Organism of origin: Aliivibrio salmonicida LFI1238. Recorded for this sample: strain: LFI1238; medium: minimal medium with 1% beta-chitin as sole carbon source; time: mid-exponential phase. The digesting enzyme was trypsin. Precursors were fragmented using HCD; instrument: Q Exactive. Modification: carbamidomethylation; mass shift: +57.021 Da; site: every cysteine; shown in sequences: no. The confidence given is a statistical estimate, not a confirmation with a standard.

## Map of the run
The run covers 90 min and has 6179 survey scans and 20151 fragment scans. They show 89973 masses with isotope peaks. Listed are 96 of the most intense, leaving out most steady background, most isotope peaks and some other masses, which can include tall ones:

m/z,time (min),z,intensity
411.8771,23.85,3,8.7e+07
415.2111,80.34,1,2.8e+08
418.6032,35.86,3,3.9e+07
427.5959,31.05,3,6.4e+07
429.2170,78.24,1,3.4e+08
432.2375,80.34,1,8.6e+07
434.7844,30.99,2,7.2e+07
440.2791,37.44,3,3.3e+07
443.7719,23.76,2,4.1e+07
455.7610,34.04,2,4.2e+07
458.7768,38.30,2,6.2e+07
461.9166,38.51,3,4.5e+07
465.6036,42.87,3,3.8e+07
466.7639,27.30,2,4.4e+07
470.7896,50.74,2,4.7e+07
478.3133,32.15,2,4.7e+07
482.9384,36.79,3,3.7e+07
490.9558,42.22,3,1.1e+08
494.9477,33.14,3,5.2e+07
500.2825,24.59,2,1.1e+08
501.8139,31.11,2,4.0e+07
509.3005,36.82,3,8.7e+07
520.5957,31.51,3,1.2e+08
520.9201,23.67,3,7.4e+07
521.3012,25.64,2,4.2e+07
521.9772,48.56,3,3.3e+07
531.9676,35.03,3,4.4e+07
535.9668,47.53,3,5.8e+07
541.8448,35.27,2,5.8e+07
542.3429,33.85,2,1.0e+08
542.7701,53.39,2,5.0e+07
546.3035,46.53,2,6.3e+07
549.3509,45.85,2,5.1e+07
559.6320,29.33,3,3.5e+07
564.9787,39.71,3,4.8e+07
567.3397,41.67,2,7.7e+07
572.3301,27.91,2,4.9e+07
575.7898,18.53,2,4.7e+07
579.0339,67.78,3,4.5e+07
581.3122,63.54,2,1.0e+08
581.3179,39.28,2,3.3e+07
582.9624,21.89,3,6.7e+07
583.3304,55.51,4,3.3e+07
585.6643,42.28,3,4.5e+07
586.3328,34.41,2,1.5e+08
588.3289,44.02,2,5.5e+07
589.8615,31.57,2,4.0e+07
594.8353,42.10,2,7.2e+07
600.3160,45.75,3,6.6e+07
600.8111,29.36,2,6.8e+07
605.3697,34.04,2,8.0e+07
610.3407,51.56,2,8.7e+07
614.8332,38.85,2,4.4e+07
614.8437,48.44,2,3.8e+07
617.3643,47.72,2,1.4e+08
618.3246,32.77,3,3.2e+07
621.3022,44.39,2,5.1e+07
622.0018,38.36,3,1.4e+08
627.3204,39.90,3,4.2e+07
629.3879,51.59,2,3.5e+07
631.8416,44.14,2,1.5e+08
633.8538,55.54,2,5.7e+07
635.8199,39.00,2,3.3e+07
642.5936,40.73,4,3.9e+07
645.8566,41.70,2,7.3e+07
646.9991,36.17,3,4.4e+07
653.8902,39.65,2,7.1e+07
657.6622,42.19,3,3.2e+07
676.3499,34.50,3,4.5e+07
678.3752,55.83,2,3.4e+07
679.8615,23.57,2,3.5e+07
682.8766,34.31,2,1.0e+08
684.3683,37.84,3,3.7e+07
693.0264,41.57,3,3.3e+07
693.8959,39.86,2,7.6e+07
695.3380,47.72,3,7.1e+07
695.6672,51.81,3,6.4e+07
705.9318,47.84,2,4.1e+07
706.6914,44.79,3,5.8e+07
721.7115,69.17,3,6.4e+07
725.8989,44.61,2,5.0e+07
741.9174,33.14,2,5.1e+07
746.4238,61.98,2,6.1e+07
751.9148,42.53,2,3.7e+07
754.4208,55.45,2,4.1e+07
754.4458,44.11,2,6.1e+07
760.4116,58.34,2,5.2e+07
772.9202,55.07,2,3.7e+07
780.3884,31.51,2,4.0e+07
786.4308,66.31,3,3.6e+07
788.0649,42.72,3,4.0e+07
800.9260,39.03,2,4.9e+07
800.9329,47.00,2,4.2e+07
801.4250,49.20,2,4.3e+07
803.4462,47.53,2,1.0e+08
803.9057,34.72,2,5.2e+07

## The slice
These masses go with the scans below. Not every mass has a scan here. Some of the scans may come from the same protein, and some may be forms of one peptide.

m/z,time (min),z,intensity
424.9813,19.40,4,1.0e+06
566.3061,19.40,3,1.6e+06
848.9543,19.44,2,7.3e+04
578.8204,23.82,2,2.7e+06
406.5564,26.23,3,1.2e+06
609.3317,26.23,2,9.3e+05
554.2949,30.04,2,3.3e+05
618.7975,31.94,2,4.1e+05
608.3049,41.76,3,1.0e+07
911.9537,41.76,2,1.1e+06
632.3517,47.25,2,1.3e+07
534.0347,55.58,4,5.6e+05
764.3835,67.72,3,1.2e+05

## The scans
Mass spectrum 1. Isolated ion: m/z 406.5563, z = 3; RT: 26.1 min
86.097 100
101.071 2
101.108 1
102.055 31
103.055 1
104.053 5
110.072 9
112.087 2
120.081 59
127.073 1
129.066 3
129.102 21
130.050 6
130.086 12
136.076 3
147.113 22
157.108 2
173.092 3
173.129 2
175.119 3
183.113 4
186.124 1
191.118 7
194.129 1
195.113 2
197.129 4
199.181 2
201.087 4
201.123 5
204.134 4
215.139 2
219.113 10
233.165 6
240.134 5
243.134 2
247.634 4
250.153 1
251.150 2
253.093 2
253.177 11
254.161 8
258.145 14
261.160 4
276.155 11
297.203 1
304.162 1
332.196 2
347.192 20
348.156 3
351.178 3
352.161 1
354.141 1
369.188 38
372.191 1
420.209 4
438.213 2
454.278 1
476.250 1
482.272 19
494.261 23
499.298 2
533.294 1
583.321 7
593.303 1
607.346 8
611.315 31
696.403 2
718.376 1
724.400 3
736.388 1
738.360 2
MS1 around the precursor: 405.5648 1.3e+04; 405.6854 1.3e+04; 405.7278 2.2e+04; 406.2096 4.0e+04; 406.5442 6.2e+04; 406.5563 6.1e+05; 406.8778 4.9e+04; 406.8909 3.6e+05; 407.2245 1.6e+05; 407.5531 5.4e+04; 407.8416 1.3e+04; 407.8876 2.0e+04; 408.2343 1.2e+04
Top candidate: RPDLEIFAEK (confident)
Interpreted peaks:
86.097 → imm L/I
101.108 → imm K
102.055 → imm E
112.087 → imm R-NH3
120.081 → imm F
129.102 → y1-H2O
130.086 → y1-NH3
147.113 → y1
173.092 → int AE-CO
191.118 → int FA-CO
201.087 → int AE
215.139 → int LE-CO
219.113 → int FA
233.165 → int IF-CO
243.134 → int LE
247.634 → y4²⁺
254.161 → b2
258.145 → y2-H2O
261.160 → int IF
276.155 → y2
332.196 → int IFA
347.192 → y3
348.156 → int FAE
351.178 → b3-H2O
352.161 → b3-NH3
369.188 → b3
454.278 → a4
476.250 → y4-H2O
482.272 → b4
494.261 → y4
583.321 → a5
593.303 → b5-H2O
607.346 → y5
611.315 → b5
696.403 → a6
718.376 → y6-H2O
724.400 → b6
736.388 → y6

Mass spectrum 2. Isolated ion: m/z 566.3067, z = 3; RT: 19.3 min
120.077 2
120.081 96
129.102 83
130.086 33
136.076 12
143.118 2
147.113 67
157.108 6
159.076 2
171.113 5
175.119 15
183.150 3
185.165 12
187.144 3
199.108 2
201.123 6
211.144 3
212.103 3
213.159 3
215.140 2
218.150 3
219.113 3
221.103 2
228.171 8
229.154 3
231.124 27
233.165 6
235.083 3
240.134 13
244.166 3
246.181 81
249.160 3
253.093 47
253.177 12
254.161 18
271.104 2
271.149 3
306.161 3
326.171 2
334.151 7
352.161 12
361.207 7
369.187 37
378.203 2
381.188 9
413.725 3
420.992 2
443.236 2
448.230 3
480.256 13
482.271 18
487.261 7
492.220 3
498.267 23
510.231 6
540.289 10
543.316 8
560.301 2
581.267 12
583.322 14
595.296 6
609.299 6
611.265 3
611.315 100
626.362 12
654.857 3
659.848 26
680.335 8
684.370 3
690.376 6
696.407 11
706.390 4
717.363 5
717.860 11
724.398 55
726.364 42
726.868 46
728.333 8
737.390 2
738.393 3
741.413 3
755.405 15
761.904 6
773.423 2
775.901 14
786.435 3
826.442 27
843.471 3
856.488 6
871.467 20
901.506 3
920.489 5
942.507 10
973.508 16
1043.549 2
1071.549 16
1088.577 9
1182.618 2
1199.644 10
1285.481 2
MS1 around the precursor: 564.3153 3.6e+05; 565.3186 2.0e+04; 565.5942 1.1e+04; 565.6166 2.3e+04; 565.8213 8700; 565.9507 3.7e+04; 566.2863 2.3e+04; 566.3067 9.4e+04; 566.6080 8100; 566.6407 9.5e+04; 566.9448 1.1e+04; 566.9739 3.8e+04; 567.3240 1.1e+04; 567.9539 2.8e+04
Compared with scan 1, this peptide measures about 479.25 Da heavier. Recurring here: scan 1's b2, b3, b4, b5, b6 and y1. Shifted by that mass, divided by the ion's charge: that scan's y2 to 755.405 (y6 here), y3 to 826.442 (y7 here), y4 to 973.508 (y8 here), y4²⁺ to 487.261 (y8²⁺ here).
Top candidate: RPDLEIFAEKHDVK (confident)
Interpreted peaks:
120.081 → imm F
129.102 → y1-H2O
130.086 → y1-NH3
147.113 → y1
219.113 → int FA
228.171 → y2-H2O
229.154 → y2-NH3
246.181 → y2
253.093 → int HD
254.161 → b2
306.161 → b5²⁺
326.171 → int PDL
352.161 → b3-NH3
361.207 → y3
369.187 → b3
378.203 → y6²⁺
381.188 → int KHD
413.725 → y7²⁺
480.256 → y4-H2O
482.271 → b4
487.261 → y8²⁺
498.267 → y4
510.231 → int EKHD
560.301 → p-H2O³⁺
583.322 → a5
611.315 → b5
626.362 → y5
659.848 → b11-H2O²⁺
696.407 → a6
706.390 → b6-H2O
717.363 → b12-H2O²⁺
717.860 → b12-NH3²⁺
724.398 → b6
726.364 → b12²⁺
726.868 → b12²⁺ isotope
737.390 → y6-H2O
755.405 → y6
761.904 → y13-H2O²⁺
775.901 → b13²⁺
826.442 → y7
843.471 → a7
871.467 → b7
942.507 → b8
973.508 → y8
1043.549 → a9
1071.549 → b9
1182.618 → b10-NH3
1199.644 → b10

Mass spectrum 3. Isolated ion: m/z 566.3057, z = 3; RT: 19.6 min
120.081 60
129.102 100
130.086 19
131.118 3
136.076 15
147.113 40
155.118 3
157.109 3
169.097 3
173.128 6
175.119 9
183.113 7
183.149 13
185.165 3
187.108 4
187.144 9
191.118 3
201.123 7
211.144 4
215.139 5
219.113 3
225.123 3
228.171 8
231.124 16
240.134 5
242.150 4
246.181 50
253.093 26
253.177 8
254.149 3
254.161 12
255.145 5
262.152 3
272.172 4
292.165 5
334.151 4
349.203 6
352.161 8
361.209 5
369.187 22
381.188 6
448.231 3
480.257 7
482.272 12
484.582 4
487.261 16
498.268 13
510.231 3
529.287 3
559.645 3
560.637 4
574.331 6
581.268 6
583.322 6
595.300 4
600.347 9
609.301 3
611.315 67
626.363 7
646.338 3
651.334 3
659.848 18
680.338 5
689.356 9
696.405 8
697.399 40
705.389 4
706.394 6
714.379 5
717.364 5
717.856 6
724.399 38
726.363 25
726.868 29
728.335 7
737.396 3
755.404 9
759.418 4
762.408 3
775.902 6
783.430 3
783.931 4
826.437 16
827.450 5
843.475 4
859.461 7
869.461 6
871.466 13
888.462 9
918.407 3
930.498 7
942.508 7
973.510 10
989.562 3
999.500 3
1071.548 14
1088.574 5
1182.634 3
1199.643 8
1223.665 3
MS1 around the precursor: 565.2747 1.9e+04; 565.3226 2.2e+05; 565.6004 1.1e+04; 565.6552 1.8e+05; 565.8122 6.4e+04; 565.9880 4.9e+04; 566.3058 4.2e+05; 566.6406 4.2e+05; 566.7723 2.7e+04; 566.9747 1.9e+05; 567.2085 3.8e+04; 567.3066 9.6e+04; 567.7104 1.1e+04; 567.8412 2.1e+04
Same precursor as scan 2 and at about the same time. Recurring here: that scan's y2, y3, y4, y5, y6, y7, y8 and y8²⁺.
Top candidate: RPDLEIFAEKHDVK (confident)
Interpreted peaks:
120.081 → imm F
129.102 → y1-H2O
130.086 → y1-NH3
147.113 → y1
191.118 → int FA-CO
219.113 → int FA
228.171 → y2-H2O
246.181 → y2
253.093 → int HD
254.161 → b2
352.161 → b3-NH3
361.209 → y3
369.187 → b3
381.188 → int KHD
480.257 → y4-H2O
482.272 → b4
487.261 → y8²⁺
498.268 → y4
510.231 → int EKHD
583.322 → a5
611.315 → b5
626.363 → y5
659.848 → b11-H2O²⁺
696.405 → a6
706.394 → b6-H2O
717.364 → b12-H2O²⁺
717.856 → b12-NH3²⁺
724.399 → b6
726.363 → b12²⁺
726.868 → b12²⁺ isotope
737.396 → y6-H2O
755.404 → y6
775.902 → b13²⁺
826.437 → y7
843.475 → a7
871.466 → b7
942.508 → b8
973.510 → y8
1071.548 → b9
1199.643 → b10

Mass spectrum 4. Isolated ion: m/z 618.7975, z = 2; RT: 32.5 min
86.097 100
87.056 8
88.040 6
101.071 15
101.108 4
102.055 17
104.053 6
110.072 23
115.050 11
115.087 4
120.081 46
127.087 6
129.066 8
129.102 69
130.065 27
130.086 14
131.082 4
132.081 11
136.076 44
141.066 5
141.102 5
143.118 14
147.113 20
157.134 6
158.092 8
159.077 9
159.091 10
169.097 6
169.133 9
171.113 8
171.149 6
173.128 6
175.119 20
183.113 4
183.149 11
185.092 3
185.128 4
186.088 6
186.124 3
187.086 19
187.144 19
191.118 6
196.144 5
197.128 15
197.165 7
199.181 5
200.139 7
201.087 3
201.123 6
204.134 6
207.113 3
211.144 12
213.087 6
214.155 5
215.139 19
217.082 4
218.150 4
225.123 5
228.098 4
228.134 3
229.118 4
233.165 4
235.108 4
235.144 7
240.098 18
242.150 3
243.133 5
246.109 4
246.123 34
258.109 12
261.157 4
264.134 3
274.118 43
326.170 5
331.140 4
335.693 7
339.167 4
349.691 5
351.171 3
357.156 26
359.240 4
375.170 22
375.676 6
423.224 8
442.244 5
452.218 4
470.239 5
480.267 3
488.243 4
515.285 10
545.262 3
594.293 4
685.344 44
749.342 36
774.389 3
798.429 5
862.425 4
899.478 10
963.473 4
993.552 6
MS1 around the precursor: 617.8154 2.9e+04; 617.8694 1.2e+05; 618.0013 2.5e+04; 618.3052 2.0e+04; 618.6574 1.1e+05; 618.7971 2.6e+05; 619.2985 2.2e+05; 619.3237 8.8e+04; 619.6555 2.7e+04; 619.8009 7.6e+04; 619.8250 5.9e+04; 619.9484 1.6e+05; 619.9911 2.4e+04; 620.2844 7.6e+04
Top candidate: SWTLPMAM[+15.9949]QR (tentative); else SWTLPM[+15.9949]AMQR (tentative)
Too few site-determining ions to place the modification firmly.
Interpreted peaks, taking the likeliest candidate:
86.097 → imm L/I
101.071 → imm Q
104.053 → imm M
158.092 → y1-NH3
159.091 → imm W
175.119 → y1
246.123 → a2
274.118 → b2
357.156 → b3-H2O
375.170 → b3
470.239 → b4-H2O
685.344 → y6-CH4SO
749.342 → y6
798.429 → y7-CH4SO
862.425 → y7
899.478 → y8-CH4SO
963.473 → y8

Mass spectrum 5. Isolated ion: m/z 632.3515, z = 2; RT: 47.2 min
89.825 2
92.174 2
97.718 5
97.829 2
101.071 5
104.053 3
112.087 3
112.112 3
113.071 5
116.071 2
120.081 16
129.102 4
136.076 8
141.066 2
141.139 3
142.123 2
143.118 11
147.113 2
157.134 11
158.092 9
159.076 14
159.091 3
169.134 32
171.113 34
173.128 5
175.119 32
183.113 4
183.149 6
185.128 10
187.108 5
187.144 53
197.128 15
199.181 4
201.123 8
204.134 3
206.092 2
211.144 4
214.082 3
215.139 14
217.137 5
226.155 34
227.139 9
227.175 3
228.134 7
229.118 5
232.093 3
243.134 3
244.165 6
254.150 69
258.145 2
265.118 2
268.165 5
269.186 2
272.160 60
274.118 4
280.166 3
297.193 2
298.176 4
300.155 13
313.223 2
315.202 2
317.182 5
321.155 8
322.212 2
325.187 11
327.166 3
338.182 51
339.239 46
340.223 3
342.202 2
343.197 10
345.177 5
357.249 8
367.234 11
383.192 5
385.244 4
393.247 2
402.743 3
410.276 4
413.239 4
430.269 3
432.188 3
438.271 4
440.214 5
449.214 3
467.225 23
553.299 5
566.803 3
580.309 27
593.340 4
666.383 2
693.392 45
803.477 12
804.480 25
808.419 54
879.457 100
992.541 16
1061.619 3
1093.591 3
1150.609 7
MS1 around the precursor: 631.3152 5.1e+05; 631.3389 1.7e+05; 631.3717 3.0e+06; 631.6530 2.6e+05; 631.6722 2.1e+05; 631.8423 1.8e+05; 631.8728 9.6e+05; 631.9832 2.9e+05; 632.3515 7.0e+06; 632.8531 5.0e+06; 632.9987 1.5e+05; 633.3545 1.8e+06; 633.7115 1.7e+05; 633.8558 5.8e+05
Top candidate: LGTIADLIEYR (confident)
Interpreted peaks:
112.087 → imm R-NH3
136.076 → imm Y
141.066 → int GT-H2O
143.118 → a2
157.134 → int IA-CO
158.092 → y1-NH3
159.076 → int GT
171.113 → b2
175.119 → y1
185.128 → int IA
187.144 → int TI-CO
197.128 → int TI-H2O
199.181 → int LI-CO
201.123 → int DL-CO
215.139 → int TI
227.175 → int LI
229.118 → int DL
243.134 → int IE
244.165 → a3
254.150 → b3-H2O
272.160 → b3
300.155 → int IAD
321.155 → y2-NH3
338.182 → y2
342.202 → int DLI
343.197 → int GTIA
357.249 → a4
367.234 → b4-H2O
385.244 → b4
413.239 → int IADL
438.271 → b5-H2O
449.214 → y3-H2O
467.225 → y3
553.299 → b6-H2O
566.803 → y10-H2O²⁺
580.309 → y4
666.383 → b7-H2O
693.392 → y5
808.419 → y6
879.457 → y7
992.541 → y8
1093.591 → y9
1150.609 → y10

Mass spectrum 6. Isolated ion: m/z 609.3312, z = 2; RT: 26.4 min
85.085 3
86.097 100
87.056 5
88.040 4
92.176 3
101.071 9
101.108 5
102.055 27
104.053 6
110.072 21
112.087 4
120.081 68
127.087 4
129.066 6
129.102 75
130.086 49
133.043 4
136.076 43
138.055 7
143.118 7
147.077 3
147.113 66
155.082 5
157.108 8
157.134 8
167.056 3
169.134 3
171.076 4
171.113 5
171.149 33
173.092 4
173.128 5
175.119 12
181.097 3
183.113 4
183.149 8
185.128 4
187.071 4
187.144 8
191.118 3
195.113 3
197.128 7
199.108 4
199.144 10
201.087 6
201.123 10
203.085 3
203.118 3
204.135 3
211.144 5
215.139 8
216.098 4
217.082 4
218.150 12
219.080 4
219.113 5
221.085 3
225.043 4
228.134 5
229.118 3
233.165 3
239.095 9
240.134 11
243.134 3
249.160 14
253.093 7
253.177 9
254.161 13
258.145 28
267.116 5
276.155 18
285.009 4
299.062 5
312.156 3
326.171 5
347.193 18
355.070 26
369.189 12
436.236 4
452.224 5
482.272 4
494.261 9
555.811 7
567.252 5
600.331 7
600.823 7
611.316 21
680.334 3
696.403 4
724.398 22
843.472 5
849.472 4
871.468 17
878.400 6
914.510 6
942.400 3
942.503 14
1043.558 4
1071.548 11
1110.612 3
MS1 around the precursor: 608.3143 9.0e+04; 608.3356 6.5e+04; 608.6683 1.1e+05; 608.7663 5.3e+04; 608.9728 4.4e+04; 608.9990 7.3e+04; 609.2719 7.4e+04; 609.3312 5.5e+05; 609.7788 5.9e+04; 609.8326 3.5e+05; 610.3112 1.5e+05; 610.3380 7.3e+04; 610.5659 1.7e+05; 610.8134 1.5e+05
Same neutral mass as scan 1, at another charge and at about the same time. Recurring here: scan 1's b3, b4, b5, b6, y1, y2, y3 and y4.
Top candidate: RPDLEIFAEK (confident)
Interpreted peaks:
86.097 → imm L/I
88.040 → imm D
101.108 → imm K
102.055 → imm E
112.087 → imm R-NH3
120.081 → imm F
129.102 → y1-H2O
130.086 → y1-NH3
147.113 → y1
173.092 → int AE-CO
191.118 → int FA-CO
201.087 → int AE
201.123 → int DL-CO
215.139 → int LE-CO
219.113 → int FA
229.118 → int DL
243.134 → int LE
254.161 → b2
258.145 → y2-H2O
276.155 → y2
326.171 → int PDL
347.193 → y3
369.189 → b3
436.236 → b7²⁺
482.272 → b4
494.261 → y4
600.331 → p-H2O²⁺
600.823 → p-NH3²⁺
611.316 → b5
696.403 → a6
724.398 → b6
843.472 → a7
849.472 → y7
871.468 → b7
914.510 → a8
942.503 → b8
1043.558 → a9
1071.548 → b9

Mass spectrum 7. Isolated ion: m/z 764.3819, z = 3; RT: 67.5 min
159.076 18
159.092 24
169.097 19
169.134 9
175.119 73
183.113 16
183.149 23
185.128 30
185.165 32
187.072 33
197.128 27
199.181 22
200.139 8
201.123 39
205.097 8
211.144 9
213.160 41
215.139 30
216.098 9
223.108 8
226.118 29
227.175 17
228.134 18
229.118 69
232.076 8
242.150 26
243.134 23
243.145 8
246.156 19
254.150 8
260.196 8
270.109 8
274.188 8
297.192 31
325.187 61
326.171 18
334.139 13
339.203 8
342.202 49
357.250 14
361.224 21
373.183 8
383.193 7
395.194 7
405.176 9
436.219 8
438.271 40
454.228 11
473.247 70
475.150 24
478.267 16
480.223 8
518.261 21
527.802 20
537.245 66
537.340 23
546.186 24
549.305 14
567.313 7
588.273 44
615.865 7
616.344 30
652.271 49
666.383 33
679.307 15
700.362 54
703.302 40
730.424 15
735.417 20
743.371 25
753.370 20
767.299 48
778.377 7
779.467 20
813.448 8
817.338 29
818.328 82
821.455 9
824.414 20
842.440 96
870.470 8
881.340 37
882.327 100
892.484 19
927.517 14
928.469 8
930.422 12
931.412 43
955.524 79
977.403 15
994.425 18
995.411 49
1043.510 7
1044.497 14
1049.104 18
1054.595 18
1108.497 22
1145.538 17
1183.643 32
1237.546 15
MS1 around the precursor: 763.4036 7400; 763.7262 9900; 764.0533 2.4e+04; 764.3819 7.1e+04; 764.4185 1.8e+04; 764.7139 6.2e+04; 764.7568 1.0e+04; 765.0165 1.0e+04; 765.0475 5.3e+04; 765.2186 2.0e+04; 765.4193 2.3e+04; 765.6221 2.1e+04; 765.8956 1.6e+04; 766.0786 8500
Top candidate: LAGFEPAGVIVEILN[+0.9840]DDGSM[+15.9949]AR (confident)
Interpreted peaks:
175.119 → y1
185.128 → b2
226.118 → int PAG
228.134 → int AGV
242.150 → b3
246.156 → y2
325.187 → int PAGV
334.139 → int GFE
342.202 → int IVE
405.176 → int AGFE
438.271 → int PAGVI
473.247 → y5-CH4SO
480.223 → y4
518.261 → b5
537.245 → y5
537.340 → int PAGVIV
588.273 → y6-CH4SO
652.271 → y6
703.302 → y7-CH4SO
743.371 → b8
767.299 → y7
818.328 → y8-CH4SO
842.440 → b9
882.327 → y8
931.412 → y9-CH4SO
955.524 → b10
977.403 → y9-H2O
995.411 → y9
1044.497 → y10-CH4SO
1054.595 → b11
1108.497 → y10
1183.643 → b12
1237.546 → y11

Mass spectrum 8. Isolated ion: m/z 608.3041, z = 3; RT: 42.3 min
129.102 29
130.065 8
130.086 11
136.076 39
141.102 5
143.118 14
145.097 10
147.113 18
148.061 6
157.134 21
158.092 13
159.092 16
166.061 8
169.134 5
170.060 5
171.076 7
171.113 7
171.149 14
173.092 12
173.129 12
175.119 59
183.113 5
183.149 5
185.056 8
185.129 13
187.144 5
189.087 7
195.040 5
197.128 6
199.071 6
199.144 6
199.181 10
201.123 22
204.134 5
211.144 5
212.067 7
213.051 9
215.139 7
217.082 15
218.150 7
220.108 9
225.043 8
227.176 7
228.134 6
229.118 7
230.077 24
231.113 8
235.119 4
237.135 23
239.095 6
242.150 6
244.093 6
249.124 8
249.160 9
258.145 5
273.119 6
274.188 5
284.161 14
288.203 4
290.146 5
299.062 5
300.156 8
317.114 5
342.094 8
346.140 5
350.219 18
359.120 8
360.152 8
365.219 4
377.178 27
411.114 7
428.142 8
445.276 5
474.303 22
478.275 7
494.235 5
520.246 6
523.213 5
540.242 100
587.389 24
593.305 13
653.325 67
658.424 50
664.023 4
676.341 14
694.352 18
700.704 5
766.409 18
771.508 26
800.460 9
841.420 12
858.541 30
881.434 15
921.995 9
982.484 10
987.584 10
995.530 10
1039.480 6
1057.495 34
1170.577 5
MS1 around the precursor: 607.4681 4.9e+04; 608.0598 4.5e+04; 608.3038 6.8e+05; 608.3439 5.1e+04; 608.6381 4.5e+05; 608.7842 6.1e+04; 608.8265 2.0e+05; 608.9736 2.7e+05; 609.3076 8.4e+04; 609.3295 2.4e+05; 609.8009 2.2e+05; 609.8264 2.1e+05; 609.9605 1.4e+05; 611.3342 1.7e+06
Top candidate: VHLQDTFTDILYSDR (confident)
Interpreted peaks:
136.076 → imm Y
158.092 → y1-NH3
175.119 → y1
189.087 → int DT-CO
199.071 → int DT-H2O
199.181 → int IL-CO
201.123 → int DI-CO
217.082 → int DT
227.176 → int IL
229.118 → int DI
231.113 → int TF-H2O
237.135 → b2
242.150 → int LQ
244.093 → int QD
249.124 → int TF
273.119 → y2-NH3
290.146 → y2
350.219 → b3
360.152 → y3-NH3
377.178 → y3
478.275 → b4
494.235 → int HLQD
520.246 → b9-H2O²⁺
523.213 → y4-NH3
540.242 → y4
593.305 → b5
653.325 → y5
676.341 → b6-H2O
694.352 → b6
766.409 → y6
841.420 → b7
881.434 → y7
982.484 → y8
1039.480 → b9-H2O
1057.495 → b9
1170.577 → b10

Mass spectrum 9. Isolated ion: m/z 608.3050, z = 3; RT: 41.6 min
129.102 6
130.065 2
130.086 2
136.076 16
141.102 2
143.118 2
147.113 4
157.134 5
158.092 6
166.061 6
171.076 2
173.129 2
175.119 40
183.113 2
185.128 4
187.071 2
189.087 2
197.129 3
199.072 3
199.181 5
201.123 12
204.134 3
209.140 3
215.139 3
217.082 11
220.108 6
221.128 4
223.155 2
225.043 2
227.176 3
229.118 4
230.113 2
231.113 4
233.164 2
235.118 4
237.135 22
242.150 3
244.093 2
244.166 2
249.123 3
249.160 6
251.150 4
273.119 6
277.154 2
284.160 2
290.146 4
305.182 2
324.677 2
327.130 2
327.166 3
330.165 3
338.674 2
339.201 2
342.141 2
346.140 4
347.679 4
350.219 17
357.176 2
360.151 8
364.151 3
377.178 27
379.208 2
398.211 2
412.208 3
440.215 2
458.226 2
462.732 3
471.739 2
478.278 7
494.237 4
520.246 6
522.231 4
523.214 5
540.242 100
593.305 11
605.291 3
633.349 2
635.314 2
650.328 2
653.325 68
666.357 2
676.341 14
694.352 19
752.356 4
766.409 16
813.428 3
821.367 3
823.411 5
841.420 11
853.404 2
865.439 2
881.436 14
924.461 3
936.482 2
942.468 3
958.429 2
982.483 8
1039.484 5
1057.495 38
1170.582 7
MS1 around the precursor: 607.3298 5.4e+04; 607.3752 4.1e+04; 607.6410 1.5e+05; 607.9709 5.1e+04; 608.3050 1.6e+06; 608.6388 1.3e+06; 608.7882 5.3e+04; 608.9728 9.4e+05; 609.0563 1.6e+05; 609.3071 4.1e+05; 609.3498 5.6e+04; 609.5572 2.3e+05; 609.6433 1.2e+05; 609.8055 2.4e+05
Same precursor as scan 8. Recurring here: that scan's y1, y2, y3, y4, y5, y6, y7 and y8.
Top candidate: VHLQDTFTDILYSDR (confident)
Interpreted peaks:
136.076 → imm Y
158.092 → y1-NH3
175.119 → y1
189.087 → int DT-CO
199.072 → int DT-H2O
199.181 → int IL-CO
201.123 → int DI-CO
209.140 → a2
217.082 → int DT
221.128 → int TF-CO
223.155 → int HL-CO
227.176 → int IL
229.118 → int DI
231.113 → int TF-H2O
237.135 → b2
242.150 → int LQ
244.093 → int QD
249.123 → int TF
249.160 → int LY-CO
251.150 → int HL
273.119 → y2-NH3
277.154 → int LY
290.146 → y2
327.166 → y5²⁺
330.165 → int TDI
338.674 → b6-H2O²⁺
346.140 → int DTF-H2O
347.679 → b6²⁺
350.219 → b3
357.176 → int LQD
360.151 → y3-NH3
364.151 → int DTF
377.178 → y3
379.208 → int HLQ
412.208 → b7-H2O²⁺
458.226 → int LQDT
462.732 → b8-H2O²⁺
471.739 → b8²⁺
478.278 → b4
494.237 → int HLQD
520.246 → b9-H2O²⁺
522.231 → y4-H2O
523.214 → y4-NH3
540.242 → y4
593.305 → b5
635.314 → y5-H2O
653.325 → y5
666.357 → a6
676.341 → b6-H2O
694.352 → b6
766.409 → y6
813.428 → a7
823.411 → b7-H2O
841.420 → b7
853.404 → y14-H2O²⁺
881.436 → y7
924.461 → b8-H2O
942.468 → b8
982.483 → y8
1039.484 → b9-H2O
1057.495 → b9
1170.582 → b10

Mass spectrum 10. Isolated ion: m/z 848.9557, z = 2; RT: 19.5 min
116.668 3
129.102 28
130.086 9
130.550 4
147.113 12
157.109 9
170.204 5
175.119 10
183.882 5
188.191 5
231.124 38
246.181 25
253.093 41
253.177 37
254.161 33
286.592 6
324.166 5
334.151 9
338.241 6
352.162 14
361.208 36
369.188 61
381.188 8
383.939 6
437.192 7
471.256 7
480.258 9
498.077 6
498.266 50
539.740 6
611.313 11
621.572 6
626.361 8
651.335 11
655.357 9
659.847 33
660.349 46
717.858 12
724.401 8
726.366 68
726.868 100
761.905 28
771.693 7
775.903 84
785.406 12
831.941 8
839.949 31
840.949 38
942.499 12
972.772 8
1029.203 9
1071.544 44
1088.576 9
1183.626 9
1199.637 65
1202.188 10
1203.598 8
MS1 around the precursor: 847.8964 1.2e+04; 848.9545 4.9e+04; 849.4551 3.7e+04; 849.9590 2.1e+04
The same neutral mass as scan 2, at another charge and at about the same time. Recurring here: scan 2's b10, b12²⁺, b13²⁺, y1, y2, y3, y4 and y5.
Top candidate: RPDLEIFAEKHDVK (confident)
Interpreted peaks:
129.102 → y1-H2O
130.086 → y1-NH3
147.113 → y1
246.181 → y2
253.093 → int HD
254.161 → b2
352.162 → b3-NH3
361.208 → y3
369.188 → b3
381.188 → int KHD
480.258 → y4-H2O
498.266 → y4
611.313 → b5
626.361 → y5
659.847 → b11-H2O²⁺
660.349 → b11-H2O²⁺ isotope
717.858 → b12-NH3²⁺
724.401 → b6
726.366 → b12²⁺
726.868 → b12²⁺ isotope
761.905 → y13-H2O²⁺
775.903 → b13²⁺
839.949 → p-H2O²⁺
942.499 → b8
1071.544 → b9
1199.637 → b10

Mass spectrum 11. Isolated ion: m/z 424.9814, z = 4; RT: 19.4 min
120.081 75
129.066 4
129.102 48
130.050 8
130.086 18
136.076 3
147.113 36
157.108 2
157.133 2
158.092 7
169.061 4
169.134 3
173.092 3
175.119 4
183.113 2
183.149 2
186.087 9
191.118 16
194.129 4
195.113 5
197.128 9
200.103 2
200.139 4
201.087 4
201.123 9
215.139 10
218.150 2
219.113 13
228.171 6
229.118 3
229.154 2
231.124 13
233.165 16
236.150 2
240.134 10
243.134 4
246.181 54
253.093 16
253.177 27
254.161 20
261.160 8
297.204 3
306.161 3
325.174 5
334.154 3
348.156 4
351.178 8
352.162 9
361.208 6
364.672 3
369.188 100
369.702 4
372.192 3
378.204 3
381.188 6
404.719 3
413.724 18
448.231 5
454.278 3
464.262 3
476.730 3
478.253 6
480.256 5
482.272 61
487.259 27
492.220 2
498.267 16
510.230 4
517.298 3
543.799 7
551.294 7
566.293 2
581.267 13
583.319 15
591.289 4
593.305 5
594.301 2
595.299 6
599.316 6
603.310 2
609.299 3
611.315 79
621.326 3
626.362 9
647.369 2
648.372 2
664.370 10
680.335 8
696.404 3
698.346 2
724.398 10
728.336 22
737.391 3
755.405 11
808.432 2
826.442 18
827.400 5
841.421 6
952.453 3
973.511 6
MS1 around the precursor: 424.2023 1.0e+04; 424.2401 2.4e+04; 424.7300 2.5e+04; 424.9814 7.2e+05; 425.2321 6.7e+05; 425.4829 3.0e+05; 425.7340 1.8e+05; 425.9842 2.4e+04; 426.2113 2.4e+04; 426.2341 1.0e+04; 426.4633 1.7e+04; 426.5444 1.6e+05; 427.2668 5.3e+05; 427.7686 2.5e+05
Same neutral mass as scan 10, at another charge and at about the same time. The peaks in common include that scan's b3, b5, b6, y1, y2, y3, y4 and y5.
Top candidate: RPDLEIFAEKHDVK (confident)
Interpreted peaks:
120.081 → imm F
129.102 → y1-H2O
130.086 → y1-NH3
147.113 → y1
173.092 → int AE-CO
191.118 → int FA-CO
201.087 → int AE
201.123 → int DL-CO
215.139 → int LE-CO
219.113 → int FA
228.171 → y2-H2O
229.118 → int DL
229.154 → y2-NH3
233.165 → int IF-CO
236.150 → b2-H2O
243.134 → int LE
246.181 → y2
253.093 → int HD
254.161 → b2
261.160 → int IF
306.161 → b5²⁺
325.174 → y8³⁺
348.156 → int FAE
351.178 → b3-H2O
352.162 → b3-NH3
361.208 → y3
369.188 → b3
378.204 → y6²⁺
381.188 → int KHD
404.719 → y7-H2O²⁺
413.724 → y7²⁺
454.278 → a4
464.262 → b4-H2O
478.253 → y8-H2O²⁺
480.256 → y4-H2O
482.272 → b4
487.259 → y8²⁺
498.267 → y4
510.230 → int EKHD
543.799 → y9²⁺
583.319 → a5
593.305 → b5-H2O
599.316 → y10-H2O²⁺
611.315 → b5
626.362 → y5
696.404 → a6
724.398 → b6
737.391 → y6-H2O
755.405 → y6
808.432 → y7-H2O
826.442 → y7
973.511 → y8

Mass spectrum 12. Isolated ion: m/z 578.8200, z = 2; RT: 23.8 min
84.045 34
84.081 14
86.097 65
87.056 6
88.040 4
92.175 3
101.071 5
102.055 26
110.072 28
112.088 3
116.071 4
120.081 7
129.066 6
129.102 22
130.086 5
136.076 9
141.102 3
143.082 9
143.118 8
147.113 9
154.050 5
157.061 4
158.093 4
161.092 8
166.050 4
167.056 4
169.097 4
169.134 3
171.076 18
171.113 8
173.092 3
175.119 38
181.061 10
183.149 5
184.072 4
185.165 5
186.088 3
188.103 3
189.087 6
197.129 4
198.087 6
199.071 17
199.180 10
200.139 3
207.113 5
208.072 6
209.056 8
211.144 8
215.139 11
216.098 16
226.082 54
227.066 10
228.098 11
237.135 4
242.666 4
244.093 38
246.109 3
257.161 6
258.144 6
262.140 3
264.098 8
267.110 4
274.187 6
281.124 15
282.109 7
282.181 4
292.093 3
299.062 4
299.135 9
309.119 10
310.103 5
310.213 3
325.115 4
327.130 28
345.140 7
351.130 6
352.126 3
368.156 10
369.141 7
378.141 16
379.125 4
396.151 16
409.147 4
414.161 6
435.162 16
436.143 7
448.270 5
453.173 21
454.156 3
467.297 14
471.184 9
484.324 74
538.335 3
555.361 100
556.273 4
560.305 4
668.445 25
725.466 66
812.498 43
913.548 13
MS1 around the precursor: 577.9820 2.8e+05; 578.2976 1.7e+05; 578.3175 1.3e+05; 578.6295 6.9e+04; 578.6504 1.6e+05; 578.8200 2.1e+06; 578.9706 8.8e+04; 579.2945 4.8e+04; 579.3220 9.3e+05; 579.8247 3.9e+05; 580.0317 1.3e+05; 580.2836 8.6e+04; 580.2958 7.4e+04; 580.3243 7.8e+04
Top candidate: ENTSGIAPLVR (confident)
Interpreted peaks:
84.045 → imm E-H2O
86.097 → imm L/I
87.056 → imm N
102.055 → a1
112.088 → imm R-NH3
141.102 → int AP-CO
143.118 → int GI-CO
158.093 → y1-NH3
161.092 → int TS-CO
169.097 → int AP
171.076 → int TS-H2O
171.113 → int GI
175.119 → y1
183.149 → int PL-CO
189.087 → int TS
211.144 → int PL
216.098 → a2
226.082 → b2-H2O
227.066 → b2-NH3
228.098 → int TSG-H2O
244.093 → b2
246.109 → int TSG
257.161 → y2-NH3
258.144 → int SGI
274.187 → y2
282.181 → int IAP
310.213 → int PLV
327.130 → b3-H2O
345.140 → b3
414.161 → b4-H2O
448.270 → y9-H2O²⁺
467.297 → y4-NH3
471.184 → b5-H2O
484.324 → y4
538.335 → y5-NH3
555.361 → y5
668.445 → y6
725.466 → y7
812.498 → y8
913.548 → y9

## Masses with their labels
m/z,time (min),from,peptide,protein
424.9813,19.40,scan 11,RPDLEIFAEKHDVK,ribBA
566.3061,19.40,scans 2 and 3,RPDLEIFAEKHDVK,ribBA
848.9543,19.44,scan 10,RPDLEIFAEKHDVK,ribBA
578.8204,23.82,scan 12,ENTSGIAPLVR,ribBA
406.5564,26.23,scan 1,RPDLEIFAEK,ribBA
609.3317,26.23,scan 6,RPDLEIFAEK,ribBA
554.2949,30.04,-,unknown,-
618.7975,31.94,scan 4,SWTLPMAM[+15.9949]QR (site uncertain),ribBA
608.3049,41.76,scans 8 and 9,VHLQDTFTDILYSDR,ribBA
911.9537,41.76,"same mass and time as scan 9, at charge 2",VHLQDTFTDILYSDR,ribBA
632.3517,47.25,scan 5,LGTIADLIEYR,ribBA
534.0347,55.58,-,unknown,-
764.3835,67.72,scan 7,LAGFEPAGVIVEILN[+0.9840]DDGSM[+15.9949]AR,ribBA

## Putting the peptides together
- Scans 1, 2, 3, 4, 5, 6, 7, 8, 9, 10, 11 and 12: 7 peptides of 3,4-dihydroxy-2-butanone 4-phosphate synthase (ribBA, B6EI98). These scans cover residues 153-199, 241-266 and 271-280 of its 369 residues.